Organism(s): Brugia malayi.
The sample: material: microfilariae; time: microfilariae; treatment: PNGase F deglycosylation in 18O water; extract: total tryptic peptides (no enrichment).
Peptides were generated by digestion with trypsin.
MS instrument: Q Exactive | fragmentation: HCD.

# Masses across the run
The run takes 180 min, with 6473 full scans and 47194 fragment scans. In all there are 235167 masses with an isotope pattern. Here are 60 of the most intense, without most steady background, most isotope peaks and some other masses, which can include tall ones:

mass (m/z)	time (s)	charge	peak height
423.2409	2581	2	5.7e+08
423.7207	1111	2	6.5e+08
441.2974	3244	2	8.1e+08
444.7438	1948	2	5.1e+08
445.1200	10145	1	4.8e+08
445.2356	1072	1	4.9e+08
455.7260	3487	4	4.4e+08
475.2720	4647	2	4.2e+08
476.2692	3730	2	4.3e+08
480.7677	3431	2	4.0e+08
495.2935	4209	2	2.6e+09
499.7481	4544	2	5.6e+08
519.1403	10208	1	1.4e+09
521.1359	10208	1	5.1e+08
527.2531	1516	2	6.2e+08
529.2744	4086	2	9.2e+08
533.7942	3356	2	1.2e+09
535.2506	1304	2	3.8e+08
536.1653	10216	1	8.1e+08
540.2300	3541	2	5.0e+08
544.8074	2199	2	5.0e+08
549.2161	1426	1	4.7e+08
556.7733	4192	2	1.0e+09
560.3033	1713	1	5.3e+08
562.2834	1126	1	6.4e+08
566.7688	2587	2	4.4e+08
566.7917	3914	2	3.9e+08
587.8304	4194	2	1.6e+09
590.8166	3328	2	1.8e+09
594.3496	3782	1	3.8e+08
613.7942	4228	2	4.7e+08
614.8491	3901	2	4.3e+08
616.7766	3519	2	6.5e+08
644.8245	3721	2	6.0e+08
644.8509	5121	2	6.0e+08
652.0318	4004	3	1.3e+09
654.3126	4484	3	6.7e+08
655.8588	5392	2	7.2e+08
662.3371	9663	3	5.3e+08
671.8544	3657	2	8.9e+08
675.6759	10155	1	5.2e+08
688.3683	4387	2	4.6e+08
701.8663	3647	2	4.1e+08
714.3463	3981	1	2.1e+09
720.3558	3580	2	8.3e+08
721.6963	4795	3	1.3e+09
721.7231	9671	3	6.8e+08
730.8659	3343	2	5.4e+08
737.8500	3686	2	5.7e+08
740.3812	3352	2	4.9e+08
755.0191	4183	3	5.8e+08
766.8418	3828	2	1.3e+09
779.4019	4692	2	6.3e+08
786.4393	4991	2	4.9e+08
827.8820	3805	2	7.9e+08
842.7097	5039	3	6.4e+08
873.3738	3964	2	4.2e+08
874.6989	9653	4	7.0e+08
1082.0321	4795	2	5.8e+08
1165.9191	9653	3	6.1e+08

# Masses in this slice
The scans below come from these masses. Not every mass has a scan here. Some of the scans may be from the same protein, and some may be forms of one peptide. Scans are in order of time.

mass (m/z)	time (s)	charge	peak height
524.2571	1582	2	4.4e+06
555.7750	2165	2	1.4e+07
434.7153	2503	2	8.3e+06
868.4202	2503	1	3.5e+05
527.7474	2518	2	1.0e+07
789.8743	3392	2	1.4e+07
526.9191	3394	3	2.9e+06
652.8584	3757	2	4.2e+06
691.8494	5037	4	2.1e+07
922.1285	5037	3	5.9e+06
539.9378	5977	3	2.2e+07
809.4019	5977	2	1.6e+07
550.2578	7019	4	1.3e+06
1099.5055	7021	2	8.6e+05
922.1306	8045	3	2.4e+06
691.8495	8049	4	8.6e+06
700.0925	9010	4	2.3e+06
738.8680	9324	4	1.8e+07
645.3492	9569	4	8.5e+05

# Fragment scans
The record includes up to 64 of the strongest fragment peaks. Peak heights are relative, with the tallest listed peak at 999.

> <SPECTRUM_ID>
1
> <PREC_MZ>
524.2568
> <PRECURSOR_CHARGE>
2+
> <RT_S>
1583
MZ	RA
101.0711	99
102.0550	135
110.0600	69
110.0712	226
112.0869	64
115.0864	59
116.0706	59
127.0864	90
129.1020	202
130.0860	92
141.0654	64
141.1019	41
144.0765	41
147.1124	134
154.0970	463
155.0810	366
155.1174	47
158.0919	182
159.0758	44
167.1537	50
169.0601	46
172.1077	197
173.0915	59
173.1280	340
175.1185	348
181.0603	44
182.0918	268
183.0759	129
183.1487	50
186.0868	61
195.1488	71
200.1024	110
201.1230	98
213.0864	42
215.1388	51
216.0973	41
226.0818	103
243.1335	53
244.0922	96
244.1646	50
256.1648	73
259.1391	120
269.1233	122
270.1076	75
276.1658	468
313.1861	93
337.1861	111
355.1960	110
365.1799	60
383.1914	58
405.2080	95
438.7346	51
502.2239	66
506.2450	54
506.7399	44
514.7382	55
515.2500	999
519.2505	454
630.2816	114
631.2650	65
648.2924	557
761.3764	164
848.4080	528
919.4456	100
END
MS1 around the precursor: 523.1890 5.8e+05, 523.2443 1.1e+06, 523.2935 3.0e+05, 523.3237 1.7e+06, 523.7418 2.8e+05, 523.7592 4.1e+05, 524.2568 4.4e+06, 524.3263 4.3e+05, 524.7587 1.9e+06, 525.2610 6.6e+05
Peaks accounted for:
175.1185	y1 +R
276.1658	y2 +T
405.2080	y3 +E
519.2505	y4 +N
648.2924	y5 +E
761.3764	y6 +L
848.4080	y7 +S
919.4456	y8 +A
200.1024	b2 +QA
158.0919	y1-NH3
502.2239	y4-NH3
630.2816	y5-H2O
631.2650	y5-NH3
182.0918	b2-H2O
183.0759	b2-NH3
269.1233	b3-H2O
270.1076	b3-NH3
383.1914	b4-NH3
101.0711	a1
172.1077	a2
259.1391	a3
515.2500	prec-H2O(2+)
141.0654	AS-H2O internal
159.0758	AS internal
173.1280	SL-CO internal
201.1230	SL internal
215.1388	LE-CO internal
216.0973	EN-CO internal
226.0818	EN-H2O internal
243.1335	LE internal
244.0922	EN internal
102.0550	imm(E)
112.0869	imm(R-NH3)
Peptide candidates:
  QASLENETR 99%

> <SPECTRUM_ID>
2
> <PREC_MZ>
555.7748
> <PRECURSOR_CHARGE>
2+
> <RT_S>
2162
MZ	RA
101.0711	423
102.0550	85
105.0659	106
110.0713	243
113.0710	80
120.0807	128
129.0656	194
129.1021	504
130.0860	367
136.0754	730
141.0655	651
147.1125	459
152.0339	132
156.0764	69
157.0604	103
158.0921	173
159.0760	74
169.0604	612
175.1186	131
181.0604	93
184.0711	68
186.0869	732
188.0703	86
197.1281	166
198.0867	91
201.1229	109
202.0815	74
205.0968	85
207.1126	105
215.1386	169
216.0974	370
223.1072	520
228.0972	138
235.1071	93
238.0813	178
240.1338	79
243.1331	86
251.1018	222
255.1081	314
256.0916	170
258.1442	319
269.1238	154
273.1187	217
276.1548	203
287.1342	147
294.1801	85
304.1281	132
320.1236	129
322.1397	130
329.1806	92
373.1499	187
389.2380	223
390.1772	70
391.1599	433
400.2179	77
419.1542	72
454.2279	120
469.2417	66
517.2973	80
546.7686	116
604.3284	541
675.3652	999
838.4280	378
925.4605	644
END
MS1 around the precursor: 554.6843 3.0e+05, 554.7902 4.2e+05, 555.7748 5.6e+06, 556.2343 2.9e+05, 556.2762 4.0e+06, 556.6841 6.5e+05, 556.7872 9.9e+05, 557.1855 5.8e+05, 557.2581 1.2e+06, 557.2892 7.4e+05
Peaks accounted for:
147.1125	y1 +K
276.1548	y2 +E
389.2380	y3 +L
517.2973	y4 +Q
604.3284	y5 +S
675.3652	y6 +A
838.4280	y7 +Y
925.4605	y8 +S
186.0869	b2 +AN
273.1187	b3 +S
129.1021	y1-H2O
130.0860	y1-NH3
258.1442	y2-H2O
329.1806	y6-H2O(2+)
454.2279	y8-H2O(2+)
169.0604	b2-NH3
255.1081	b3-H2O
256.0916	b3-NH3
419.1542	b4-NH3
158.0921	a2
546.7686	prec-H2O(2+)
141.0655	AS-H2O internal
159.0760	AS internal
184.0711	NS-H2O internal
198.0867	SQ-H2O internal
202.0815	NS internal
207.1126	YA-CO internal
215.1386	LE-CO internal
216.0974	SQ internal
223.1072	SY-CO internal
235.1071	YA internal
243.1331	LE internal
251.1018	SY internal
269.1238	ASQ-H2O internal
287.1342	ASQ internal
304.1281	SYA-H2O internal
322.1397	SYA internal
400.2179	ASQL internal
101.0711	imm(Q)
102.0550	imm(E)
136.0754	imm(Y)
Peptide candidates:
  ANSYASQLEK 99%

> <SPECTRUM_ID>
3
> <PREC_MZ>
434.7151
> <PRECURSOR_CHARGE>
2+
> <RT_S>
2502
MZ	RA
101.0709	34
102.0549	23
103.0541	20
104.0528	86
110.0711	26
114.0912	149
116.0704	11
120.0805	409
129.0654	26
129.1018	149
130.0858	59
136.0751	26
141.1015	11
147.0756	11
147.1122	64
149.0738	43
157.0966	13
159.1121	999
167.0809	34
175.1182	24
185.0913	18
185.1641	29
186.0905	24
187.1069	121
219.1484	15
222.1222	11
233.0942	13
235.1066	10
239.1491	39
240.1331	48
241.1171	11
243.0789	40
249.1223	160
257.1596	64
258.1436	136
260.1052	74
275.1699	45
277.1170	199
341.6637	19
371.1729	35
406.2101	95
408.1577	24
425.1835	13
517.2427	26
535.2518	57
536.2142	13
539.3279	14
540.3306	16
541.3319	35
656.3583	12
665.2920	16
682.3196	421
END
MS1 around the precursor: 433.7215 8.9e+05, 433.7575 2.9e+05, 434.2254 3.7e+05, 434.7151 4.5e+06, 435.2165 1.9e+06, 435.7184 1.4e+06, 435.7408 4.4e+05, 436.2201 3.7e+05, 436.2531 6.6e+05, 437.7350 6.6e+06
Peaks accounted for:
147.1122	y1 +K
275.1699	y2 +Q
406.2101	y3 +M
535.2518	y4 +E
682.3196	y5 +F
341.6637	y5(2+)
187.1069	b2 +SV
129.1018	y1-H2O
130.0858	y1-NH3
257.1596	y2-H2O
258.1436	y2-NH3
517.2427	y4-H2O
665.2920	y5-NH3
159.1121	a2
249.1223	FE-CO internal
260.1052	MQ internal
277.1170	FE internal
408.1577	FEM internal
536.2142	FEMQ internal
101.0709	imm(Q)
102.0549	imm(E)
104.0528	imm(M)
120.0805	imm(F)
Peptide candidates:
  SVFEMQK 99%

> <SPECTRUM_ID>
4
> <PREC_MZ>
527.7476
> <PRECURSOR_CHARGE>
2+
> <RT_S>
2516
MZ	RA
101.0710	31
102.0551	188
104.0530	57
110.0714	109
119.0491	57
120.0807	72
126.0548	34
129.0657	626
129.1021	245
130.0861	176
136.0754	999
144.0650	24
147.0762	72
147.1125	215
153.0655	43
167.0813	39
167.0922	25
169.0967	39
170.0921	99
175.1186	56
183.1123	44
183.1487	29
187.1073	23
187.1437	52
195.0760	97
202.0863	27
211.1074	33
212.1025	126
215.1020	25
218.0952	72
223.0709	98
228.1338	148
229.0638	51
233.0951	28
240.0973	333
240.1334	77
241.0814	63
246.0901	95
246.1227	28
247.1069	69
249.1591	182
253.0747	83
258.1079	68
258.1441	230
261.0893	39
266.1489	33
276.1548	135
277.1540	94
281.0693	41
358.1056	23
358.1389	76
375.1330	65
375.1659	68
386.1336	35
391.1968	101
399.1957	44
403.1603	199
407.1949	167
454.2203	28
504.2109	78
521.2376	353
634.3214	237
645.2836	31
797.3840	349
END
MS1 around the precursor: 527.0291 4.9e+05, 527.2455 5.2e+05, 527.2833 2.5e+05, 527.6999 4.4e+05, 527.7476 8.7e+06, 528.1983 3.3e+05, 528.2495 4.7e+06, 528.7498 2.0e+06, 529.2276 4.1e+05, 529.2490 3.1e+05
Peaks accounted for:
147.1125	y1 +K
276.1548	y2 +E
407.1949	y3 +M
521.2376	y4 +N
634.3214	y5 +L
797.3840	y6 +Y
399.1957	y6(2+)
258.1079	b2 +EQ
129.1021	y1-H2O
130.0861	y1-NH3
258.1441	y2-H2O
504.2109	y4-NH3
454.2203	y7-H2O(2+)
240.0973	b2-H2O
241.0814	b2-NH3
403.1603	b3-H2O
102.0551	a1
218.0952	NM-CO internal
228.1338	LN internal
233.0951	ME-CO internal
246.0901	NM internal
249.1591	YL-CO internal
261.0893	ME internal
277.1540	YL internal
375.1330	NME internal
391.1968	YLN internal
101.0710	imm(Q)
104.0530	imm(M)
136.0754	imm(Y)
Peptide candidates:
  EQYLNMEK 99%

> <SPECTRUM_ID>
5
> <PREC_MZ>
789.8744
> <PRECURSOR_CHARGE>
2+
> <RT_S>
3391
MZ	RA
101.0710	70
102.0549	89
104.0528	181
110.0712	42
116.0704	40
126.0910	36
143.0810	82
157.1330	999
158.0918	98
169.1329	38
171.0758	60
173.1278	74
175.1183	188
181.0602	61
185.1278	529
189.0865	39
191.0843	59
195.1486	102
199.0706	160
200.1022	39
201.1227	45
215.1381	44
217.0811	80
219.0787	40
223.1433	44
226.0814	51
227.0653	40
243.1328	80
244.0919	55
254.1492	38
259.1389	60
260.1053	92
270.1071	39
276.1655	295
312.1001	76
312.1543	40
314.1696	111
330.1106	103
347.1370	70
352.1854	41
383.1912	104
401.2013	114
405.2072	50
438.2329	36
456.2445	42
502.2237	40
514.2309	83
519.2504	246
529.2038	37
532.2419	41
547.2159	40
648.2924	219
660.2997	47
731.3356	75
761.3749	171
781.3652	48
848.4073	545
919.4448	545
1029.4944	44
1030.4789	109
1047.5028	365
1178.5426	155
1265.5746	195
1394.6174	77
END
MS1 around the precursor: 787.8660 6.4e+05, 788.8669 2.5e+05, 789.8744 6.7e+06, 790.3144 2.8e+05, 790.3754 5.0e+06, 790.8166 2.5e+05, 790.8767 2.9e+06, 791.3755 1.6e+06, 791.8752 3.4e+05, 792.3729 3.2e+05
Relative to scan 1, this peptide measures about 531.24 Da heavier. Shared peaks include that scan's y1, y2, y3, y4, y5, y6, y7 and y8. Shifted by that mass: that scan's b2 to 731.3356 (b7 here).
Peaks accounted for:
175.1183	y1 +R
276.1655	y2 +T
405.2072	y3 +E
519.2504	y4 +N
648.2924	y5 +E
761.3749	y6 +L
848.4073	y7 +S
919.4448	y8 +A
1047.5028	y9 +Q
1178.5426	y10 +M
1265.5746	y11 +S
1394.6174	y12 +E
185.1278	b2 +AI
314.1696	b3 +E
401.2013	b4 +S
532.2419	b5 +M
660.2997	b6 +Q
731.3356	b7 +A
158.0918	y1-NH3
259.1389	y2-NH3
502.2237	y4-NH3
1029.4944	y9-H2O
1030.4789	y9-NH3
383.1912	b4-H2O
514.2309	b5-H2O
157.1330	a2
781.3652	prec-NH3(2+)
173.1278	SL-CO internal
189.0865	ES-CO internal
191.0843	SM-CO internal
199.0706	ES-H2O internal
200.1022	QA internal
201.1227	SL internal
215.1381	IE-CO internal
217.0811	ES internal
219.0787	SM internal
226.0814	EN-H2O internal
243.1328	IE internal
244.0919	EN internal
260.1053	MQ internal
347.1370	SMQ internal
101.0710	imm(Q)
102.0549	imm(E)
104.0528	imm(M)
Peptide candidates:
  AIESMQASLENETR 99%

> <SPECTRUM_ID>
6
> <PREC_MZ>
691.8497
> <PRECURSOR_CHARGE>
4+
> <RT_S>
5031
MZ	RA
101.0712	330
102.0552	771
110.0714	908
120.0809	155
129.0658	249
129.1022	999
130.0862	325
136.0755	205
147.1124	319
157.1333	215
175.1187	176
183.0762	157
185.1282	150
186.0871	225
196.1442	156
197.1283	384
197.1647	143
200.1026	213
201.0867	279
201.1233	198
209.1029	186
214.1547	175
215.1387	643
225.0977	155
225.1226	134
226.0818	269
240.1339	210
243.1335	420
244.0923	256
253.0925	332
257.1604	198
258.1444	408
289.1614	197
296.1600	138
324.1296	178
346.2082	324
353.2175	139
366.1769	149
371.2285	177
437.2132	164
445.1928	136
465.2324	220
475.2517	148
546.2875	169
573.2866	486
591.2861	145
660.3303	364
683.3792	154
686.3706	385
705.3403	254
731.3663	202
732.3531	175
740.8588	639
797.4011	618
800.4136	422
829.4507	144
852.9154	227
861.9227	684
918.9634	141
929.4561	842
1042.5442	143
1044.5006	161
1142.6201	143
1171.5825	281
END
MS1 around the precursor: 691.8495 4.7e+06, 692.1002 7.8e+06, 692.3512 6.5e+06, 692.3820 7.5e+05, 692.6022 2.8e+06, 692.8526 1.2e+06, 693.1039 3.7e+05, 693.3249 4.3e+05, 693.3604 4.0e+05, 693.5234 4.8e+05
Peaks accounted for:
147.1124	y1 +K
346.2082	y3 +AQ
475.2517	y4 +E
546.2875	y5 +A
660.3303	y6 +N
731.3663	y7 +A
1044.5006	y10 +ANQ
591.2861	y11(2+) +H
705.3403	y13(2+) +LD
740.8588	y14(2+) +A
797.4011	y15(2+) +I
861.9227	y16(2+) +E
371.2285	b3 +KLE
573.2866	b5 +SD
686.3706	b6 +I
800.4136	b7 +N
929.4561	b8 +E
465.2324	b8(2+)
1042.5442	b9 +L
1171.5825	b10 +E
129.1022	y1-H2O
130.0862	y1-NH3
257.1604	y2-H2O
258.1444	y2-NH3
732.3531	y14-NH3(2+)
852.9154	y16-H2O(2+)
353.2175	b3-H2O
157.1333	IA-CO internal
183.0762	AE-H2O internal
185.1282	IA internal
186.0871	AN internal
200.1026	QA internal
201.0867	AE internal
209.1029	HA internal
215.1387	LE-CO internal
225.0977	DH-CO internal
225.1226	LE-H2O internal
226.0818	NE-H2O internal
243.1335	LE internal
244.0923	NE internal
253.0925	DH internal
324.1296	DHA internal
366.1769	LDH internal
437.2132	ALDH internal
445.1928	LESD internal
101.0712	imm(Q)
102.0552	imm(E)
110.0714	imm(H)
Peptide candidates:
  KLESDINELEIALDHANQANAEAQK 99%

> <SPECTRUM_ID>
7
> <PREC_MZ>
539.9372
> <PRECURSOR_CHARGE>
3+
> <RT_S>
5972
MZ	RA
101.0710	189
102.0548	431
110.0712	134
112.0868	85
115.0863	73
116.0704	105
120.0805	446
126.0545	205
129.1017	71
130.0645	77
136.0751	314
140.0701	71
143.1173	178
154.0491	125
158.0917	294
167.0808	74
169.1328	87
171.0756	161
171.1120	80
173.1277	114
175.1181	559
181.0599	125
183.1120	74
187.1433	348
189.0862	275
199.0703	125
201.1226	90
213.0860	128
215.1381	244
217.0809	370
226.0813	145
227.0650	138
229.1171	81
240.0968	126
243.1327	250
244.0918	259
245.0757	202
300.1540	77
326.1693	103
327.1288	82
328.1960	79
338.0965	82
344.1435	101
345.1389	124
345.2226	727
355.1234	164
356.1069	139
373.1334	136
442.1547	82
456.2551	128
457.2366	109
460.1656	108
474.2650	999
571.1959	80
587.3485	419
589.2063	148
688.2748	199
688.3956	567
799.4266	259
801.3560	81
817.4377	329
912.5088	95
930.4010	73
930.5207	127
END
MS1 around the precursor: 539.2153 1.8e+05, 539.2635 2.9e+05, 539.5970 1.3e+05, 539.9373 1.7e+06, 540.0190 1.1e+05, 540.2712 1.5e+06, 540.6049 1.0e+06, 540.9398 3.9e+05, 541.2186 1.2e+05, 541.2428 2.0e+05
Peaks accounted for:
175.1181	y1 +R
345.2226	y3 +GL
474.2650	y4 +E
587.3485	y5 +I
688.3956	y6 +T
817.4377	y7 +E
930.5207	y8 +L
217.0809	b2 +SE
345.1389	b3 +Q
460.1656	b4 +D
589.2063	b5 +E
688.2748	b6 +V
801.3560	b7 +L
930.4010	b8 +E
158.0917	y1-NH3
328.1960	y3-NH3
456.2551	y4-H2O
457.2366	y4-NH3
799.4266	y7-H2O
912.5088	y8-H2O
199.0703	b2-H2O
327.1288	b3-H2O
442.1547	b4-H2O
571.1959	b5-H2O
189.0862	a2
143.1173	GL-CO internal
171.1120	GL internal
187.1433	TI-CO internal
201.1226	EV-CO internal
215.1381	TI internal
227.0650	DE-H2O internal
229.1171	EV internal
243.1327	LE internal
244.0918	QD internal
245.0757	DE internal
300.1540	IEG internal
344.1435	DEV internal
355.1234	EQD-H2O internal
373.1334	EQD internal
101.0710	imm(Q)
102.0548	imm(E)
112.0868	imm(R-NH3)
Peptide candidates:
  SEQDEVLETIEGLR 99%

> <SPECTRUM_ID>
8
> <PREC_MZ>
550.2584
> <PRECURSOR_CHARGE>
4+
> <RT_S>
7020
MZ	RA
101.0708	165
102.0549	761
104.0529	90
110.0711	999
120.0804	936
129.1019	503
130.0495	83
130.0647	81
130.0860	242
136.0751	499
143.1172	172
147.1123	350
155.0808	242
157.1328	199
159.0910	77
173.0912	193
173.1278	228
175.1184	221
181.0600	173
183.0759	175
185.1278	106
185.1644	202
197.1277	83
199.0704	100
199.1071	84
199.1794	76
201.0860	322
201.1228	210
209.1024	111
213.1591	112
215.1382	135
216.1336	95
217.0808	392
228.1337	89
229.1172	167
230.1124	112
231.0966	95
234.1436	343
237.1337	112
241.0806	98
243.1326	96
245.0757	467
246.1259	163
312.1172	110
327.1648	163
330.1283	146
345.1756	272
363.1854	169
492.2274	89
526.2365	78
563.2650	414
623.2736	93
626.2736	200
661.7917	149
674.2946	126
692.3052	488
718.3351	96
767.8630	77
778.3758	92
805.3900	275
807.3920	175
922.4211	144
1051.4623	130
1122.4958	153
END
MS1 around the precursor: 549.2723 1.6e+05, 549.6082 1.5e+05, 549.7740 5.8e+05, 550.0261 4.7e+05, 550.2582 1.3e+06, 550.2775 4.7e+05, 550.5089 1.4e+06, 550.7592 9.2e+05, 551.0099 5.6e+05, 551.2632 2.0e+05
Peaks accounted for:
147.1123	y1 +K
234.1436	y2 +S
363.1854	y3 +E
492.2274	y4 +E
563.2650	y5 +A
692.3052	y6 +E
805.3900	y7 +L
245.0757	b2 +DE
623.2736	b5 +LQH
807.3920	b7 +AL
922.4211	b8 +D
1051.4623	b9 +E
526.2365	b9(2+)
1122.4958	b10 +A
626.2736	b11(2+) +E
661.7917	b12(2+) +A
129.1019	y1-H2O
130.0860	y1-NH3
216.1336	y2-H2O
345.1756	y3-H2O
173.0912	y3-H2O(2+)
674.2946	y6-H2O
217.0808	a2
157.1328	AL-CO internal
183.0759	EA-H2O internal
185.1278	AL internal
201.0860	EA internal
201.1228	LD-CO internal
209.1024	HA internal
215.1382	EL-CO internal
229.1172	LD internal
243.1326	EL internal
312.1172	EAE-H2O internal
330.1283	EAE internal
101.0708	imm(Q)
102.0549	imm(E)
110.0711	imm(H)
Peptide candidates:
  DELQHALDEAEAALEAEESK 99%

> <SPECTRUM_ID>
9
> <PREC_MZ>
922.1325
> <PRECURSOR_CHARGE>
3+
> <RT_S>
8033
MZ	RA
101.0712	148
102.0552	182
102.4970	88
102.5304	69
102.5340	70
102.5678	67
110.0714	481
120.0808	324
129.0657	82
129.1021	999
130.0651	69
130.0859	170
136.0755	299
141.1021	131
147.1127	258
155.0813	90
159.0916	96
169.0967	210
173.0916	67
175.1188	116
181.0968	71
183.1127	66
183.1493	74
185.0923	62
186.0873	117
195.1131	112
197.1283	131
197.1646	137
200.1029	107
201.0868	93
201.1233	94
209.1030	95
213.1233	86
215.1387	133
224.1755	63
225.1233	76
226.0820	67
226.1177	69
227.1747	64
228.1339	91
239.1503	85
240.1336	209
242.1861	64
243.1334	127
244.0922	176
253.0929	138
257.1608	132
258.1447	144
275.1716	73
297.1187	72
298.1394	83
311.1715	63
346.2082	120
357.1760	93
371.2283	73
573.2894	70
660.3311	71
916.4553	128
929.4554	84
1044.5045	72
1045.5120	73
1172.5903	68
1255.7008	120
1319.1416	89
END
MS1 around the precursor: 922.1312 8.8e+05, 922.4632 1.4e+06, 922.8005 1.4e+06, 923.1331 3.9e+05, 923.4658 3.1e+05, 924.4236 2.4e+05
Same neutral mass as scan 6, in a different charge state, but 50 min later. Shared peaks include scan 6's b3, b5, b8, y1, y3, y6 and y10.
Peaks accounted for:
147.1127	y1 +K
275.1716	y2 +Q
346.2082	y3 +A
660.3311	y6 +NAE
1044.5045	y10
242.1861	b2 +KL
371.2283	b3 +E
573.2894	b5 +SD
929.4554	b8 +INE
129.1021	y1-H2O
130.0859	y1-NH3
257.1608	y2-H2O
258.1447	y2-NH3
224.1755	b2-H2O
916.4553	prec-NH3(3+)
357.1760	INE internal
101.0712	imm(Q)
102.0552	imm(E)
110.0714	imm(H)
1045.5120	y10 M+1
Peptide candidates:
  KLESDINELEIALDHANQANAEAQK 90%

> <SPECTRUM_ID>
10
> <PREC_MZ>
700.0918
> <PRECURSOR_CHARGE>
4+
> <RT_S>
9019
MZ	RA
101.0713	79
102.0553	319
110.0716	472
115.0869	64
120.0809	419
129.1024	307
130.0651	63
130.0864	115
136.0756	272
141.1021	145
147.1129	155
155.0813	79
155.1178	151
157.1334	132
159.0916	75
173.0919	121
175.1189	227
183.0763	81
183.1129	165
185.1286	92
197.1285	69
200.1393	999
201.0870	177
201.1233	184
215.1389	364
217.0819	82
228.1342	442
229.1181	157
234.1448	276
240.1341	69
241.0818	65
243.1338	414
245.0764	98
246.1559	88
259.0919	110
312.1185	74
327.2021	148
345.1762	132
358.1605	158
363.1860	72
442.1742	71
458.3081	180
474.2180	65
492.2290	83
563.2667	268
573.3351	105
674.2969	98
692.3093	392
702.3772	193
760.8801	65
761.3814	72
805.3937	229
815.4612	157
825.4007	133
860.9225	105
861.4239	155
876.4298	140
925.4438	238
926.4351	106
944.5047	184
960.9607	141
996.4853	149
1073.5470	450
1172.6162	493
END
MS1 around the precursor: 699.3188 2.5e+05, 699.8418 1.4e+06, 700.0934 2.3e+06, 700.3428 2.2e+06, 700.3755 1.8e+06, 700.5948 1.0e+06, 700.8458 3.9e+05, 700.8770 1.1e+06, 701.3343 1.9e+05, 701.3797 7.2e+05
Peaks accounted for:
147.1129	y1 +K
234.1448	y2 +S
363.1860	y3 +E
492.2290	y4 +E
563.2667	y5 +A
692.3093	y6 +E
805.3937	y7 +L
876.4298	y8 +A
243.1338	b2 +LE
760.8801	b13(2+)
825.4007	b14(2+) +E
860.9225	b15(2+) +A
925.4438	b16(2+) +E
960.9607	b17(2+) +A
996.4853	b18(2+) +A
129.1024	y1-H2O
130.0864	y1-NH3
345.1762	y3-H2O
173.0919	y3-H2O(2+)
474.2180	y4-H2O
674.2969	y6-H2O
215.1389	a2
358.1605	EVE internal
101.0713	imm(Q)
102.0553	imm(E)
110.0716	imm(H)
761.3814	b13(2+) M+1
861.4239	b15(2+) M+1
Peptide candidates:
  LEVEKDELQHALDEAEAALEAEESK via the M+1 peak 99%

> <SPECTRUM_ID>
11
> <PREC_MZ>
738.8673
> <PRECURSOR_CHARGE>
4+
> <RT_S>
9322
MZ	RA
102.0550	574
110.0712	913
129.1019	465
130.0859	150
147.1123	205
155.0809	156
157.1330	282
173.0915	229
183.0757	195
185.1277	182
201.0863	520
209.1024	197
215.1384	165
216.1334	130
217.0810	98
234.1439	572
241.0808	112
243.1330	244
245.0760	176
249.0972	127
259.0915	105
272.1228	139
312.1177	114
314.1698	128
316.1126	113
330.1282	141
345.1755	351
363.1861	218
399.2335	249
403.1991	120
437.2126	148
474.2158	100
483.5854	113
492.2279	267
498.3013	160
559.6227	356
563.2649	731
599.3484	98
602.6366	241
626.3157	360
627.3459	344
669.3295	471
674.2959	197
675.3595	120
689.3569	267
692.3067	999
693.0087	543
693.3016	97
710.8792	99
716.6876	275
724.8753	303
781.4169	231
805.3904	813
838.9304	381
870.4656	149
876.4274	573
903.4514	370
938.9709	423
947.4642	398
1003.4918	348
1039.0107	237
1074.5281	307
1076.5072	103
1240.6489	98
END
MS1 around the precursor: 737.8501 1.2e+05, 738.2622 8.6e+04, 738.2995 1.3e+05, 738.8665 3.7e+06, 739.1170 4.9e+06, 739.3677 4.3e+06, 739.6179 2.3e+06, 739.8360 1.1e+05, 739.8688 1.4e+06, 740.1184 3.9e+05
Relative to scan 8, this peptide measures about 754.44 Da heavier. The peaks in common include that scan's y1, y2, y3, y4, y5, y6 and y7. Shifted by that mass, divided by the ion's charge: scan 8's b9(2+) to 903.4514 (b15(2+) here), b11(2+) to 1003.4918 (b17(2+) here), b12(2+) to 1039.0107 (b18(2+) here).
Peaks accounted for:
147.1123	y1 +K
234.1439	y2 +S
363.1861	y3 +E
492.2279	y4 +E
563.2649	y5 +A
692.3067	y6 +E
805.3904	y7 +L
403.1991	y7(2+)
876.4274	y8 +A
947.4642	y9 +A
1076.5072	y10 +E
399.2335	b3 +RLE
498.3013	b4 +V
627.3459	b5 +E
870.4656	b7 +KD
1240.6489	b10 +ELQ
689.3569	b11(2+) +H
724.8753	b12(2+) +A
483.5854	b12(3+)
781.4169	b13(2+) +L
838.9304	b14(2+) +D
559.6227	b14(3+)
903.4514	b15(2+) +E
602.6366	b15(3+)
938.9709	b16(2+) +A
626.3157	b16(3+)
1003.4918	b17(2+) +E
669.3295	b17(3+)
1039.0107	b18(2+) +A
693.0087	b18(3+)
1074.5281	b19(2+) +A
716.6876	b19(3+)
129.1019	y1-H2O
130.0859	y1-NH3
216.1334	y2-H2O
345.1755	y3-H2O
173.0915	y3-H2O(2+)
474.2158	y4-H2O
674.2959	y6-H2O
599.3484	a5
157.1330	AL-CO internal
183.0757	EA-H2O internal
185.1277	AL internal
201.0863	EA internal
209.1024	HA internal
215.1384	LE-CO internal
217.0810	ES internal
241.0808	EE-H2O internal
243.1330	LE internal
245.0760	DE internal
259.0915	EE internal
272.1228	AEA internal
312.1177	EAE-H2O internal
314.1698	ALE internal
316.1126	DEA internal
330.1282	EAE internal
437.2126	HALD internal
102.0550	imm(E)
110.0712	imm(H)
Peptide candidates:
  RLEVEKDELQHALDEAEAALEAEESK 99%

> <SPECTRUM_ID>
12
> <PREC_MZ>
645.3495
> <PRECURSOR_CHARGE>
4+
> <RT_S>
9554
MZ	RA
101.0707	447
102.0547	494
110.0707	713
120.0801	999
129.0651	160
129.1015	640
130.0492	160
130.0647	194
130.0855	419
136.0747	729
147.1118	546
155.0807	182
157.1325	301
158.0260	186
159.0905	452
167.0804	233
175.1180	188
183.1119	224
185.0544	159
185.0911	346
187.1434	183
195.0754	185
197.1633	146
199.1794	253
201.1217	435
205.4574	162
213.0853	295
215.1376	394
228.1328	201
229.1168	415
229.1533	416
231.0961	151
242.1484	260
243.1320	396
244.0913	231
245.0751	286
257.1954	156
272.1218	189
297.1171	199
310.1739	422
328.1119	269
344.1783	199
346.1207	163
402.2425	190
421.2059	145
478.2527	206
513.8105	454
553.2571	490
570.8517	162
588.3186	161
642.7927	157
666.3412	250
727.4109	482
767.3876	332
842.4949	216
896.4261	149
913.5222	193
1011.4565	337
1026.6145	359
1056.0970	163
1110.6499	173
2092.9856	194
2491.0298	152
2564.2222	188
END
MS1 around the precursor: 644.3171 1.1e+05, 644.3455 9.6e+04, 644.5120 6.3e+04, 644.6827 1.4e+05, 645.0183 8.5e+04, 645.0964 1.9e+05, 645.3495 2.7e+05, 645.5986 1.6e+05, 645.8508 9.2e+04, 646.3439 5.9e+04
Peaks accounted for:
147.1118	y1 +K
310.1739	y2 +Y
553.2571	y4 +NE
666.3412	y5 +L
767.3876	y6 +T
896.4261	y7 +E
1011.4565	y8 +D
257.1954	b2 +KK
129.1015	b2(2+)
842.4949	b7
1026.6145	b9 +LA
513.8105	b9(2+)
727.4109	b13(2+)
130.0855	y1-NH3
421.2059	y3-H2O
328.1119	DET-H2O internal
344.1783	LET internal
346.1207	DET internal
101.0707	imm(Q)
102.0547	imm(E)
136.0747	imm(Y)
Peptide candidates:
  KKLETELLAIQADLDETLNEYK via the M+1 peak 99%

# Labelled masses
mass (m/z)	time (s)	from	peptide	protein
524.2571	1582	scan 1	QASLENETR	bma-unc-54.2
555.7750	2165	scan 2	ANSYASQLEK	bma-unc-54.2
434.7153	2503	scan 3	SVFEMQK	bma-unc-54.2
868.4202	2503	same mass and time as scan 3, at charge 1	SVFEMQK	bma-unc-54.2
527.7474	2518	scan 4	EQYLNMEK	bma-unc-54.2
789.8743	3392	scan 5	AIESMQASLENETR	bma-unc-54.2
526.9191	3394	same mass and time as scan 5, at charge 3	AIESMQASLENETR	bma-unc-54.2
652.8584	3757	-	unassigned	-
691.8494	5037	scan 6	KLESDINELEIALDHANQANAEAQK	bma-unc-54.2
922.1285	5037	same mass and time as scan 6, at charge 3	KLESDINELEIALDHANQANAEAQK	bma-unc-54.2
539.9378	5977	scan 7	SEQDEVLETIEGLR	bma-unc-54.2
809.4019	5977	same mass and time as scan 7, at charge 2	SEQDEVLETIEGLR	bma-unc-54.2
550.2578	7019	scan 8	DELQHALDEAEAALEAEESK	bma-unc-54.2
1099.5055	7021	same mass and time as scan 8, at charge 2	DELQHALDEAEAALEAEESK	bma-unc-54.2
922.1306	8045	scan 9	KLESDINELEIALDHANQANAEAQK	bma-unc-54.2
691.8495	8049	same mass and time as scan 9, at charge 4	KLESDINELEIALDHANQANAEAQK	bma-unc-54.2
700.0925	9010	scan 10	LEVEKDELQHALDEAEAALEAEESK via the M+1 peak	bma-unc-54.2
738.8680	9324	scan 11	RLEVEKDELQHALDEAEAALEAEESK	bma-unc-54.2
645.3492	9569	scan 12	KKLETELLAIQADLDETLNEYK via the M+1 peak	bma-unc-54.2

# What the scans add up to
- Scans 1, 2, 3, 4, 5, 6, 7, 8, 9, 10, 11 and 12: 11 peptides of BMA-UNC-54 (bma-unc-54.2, A0A0K0JD94). These scans cover residues 1442-1451, 1493-1506, 1529-1535, 1539-1564, 1600-1613, 1624-1648, 1676-1683 and 1735-1756 of its 1957 residues.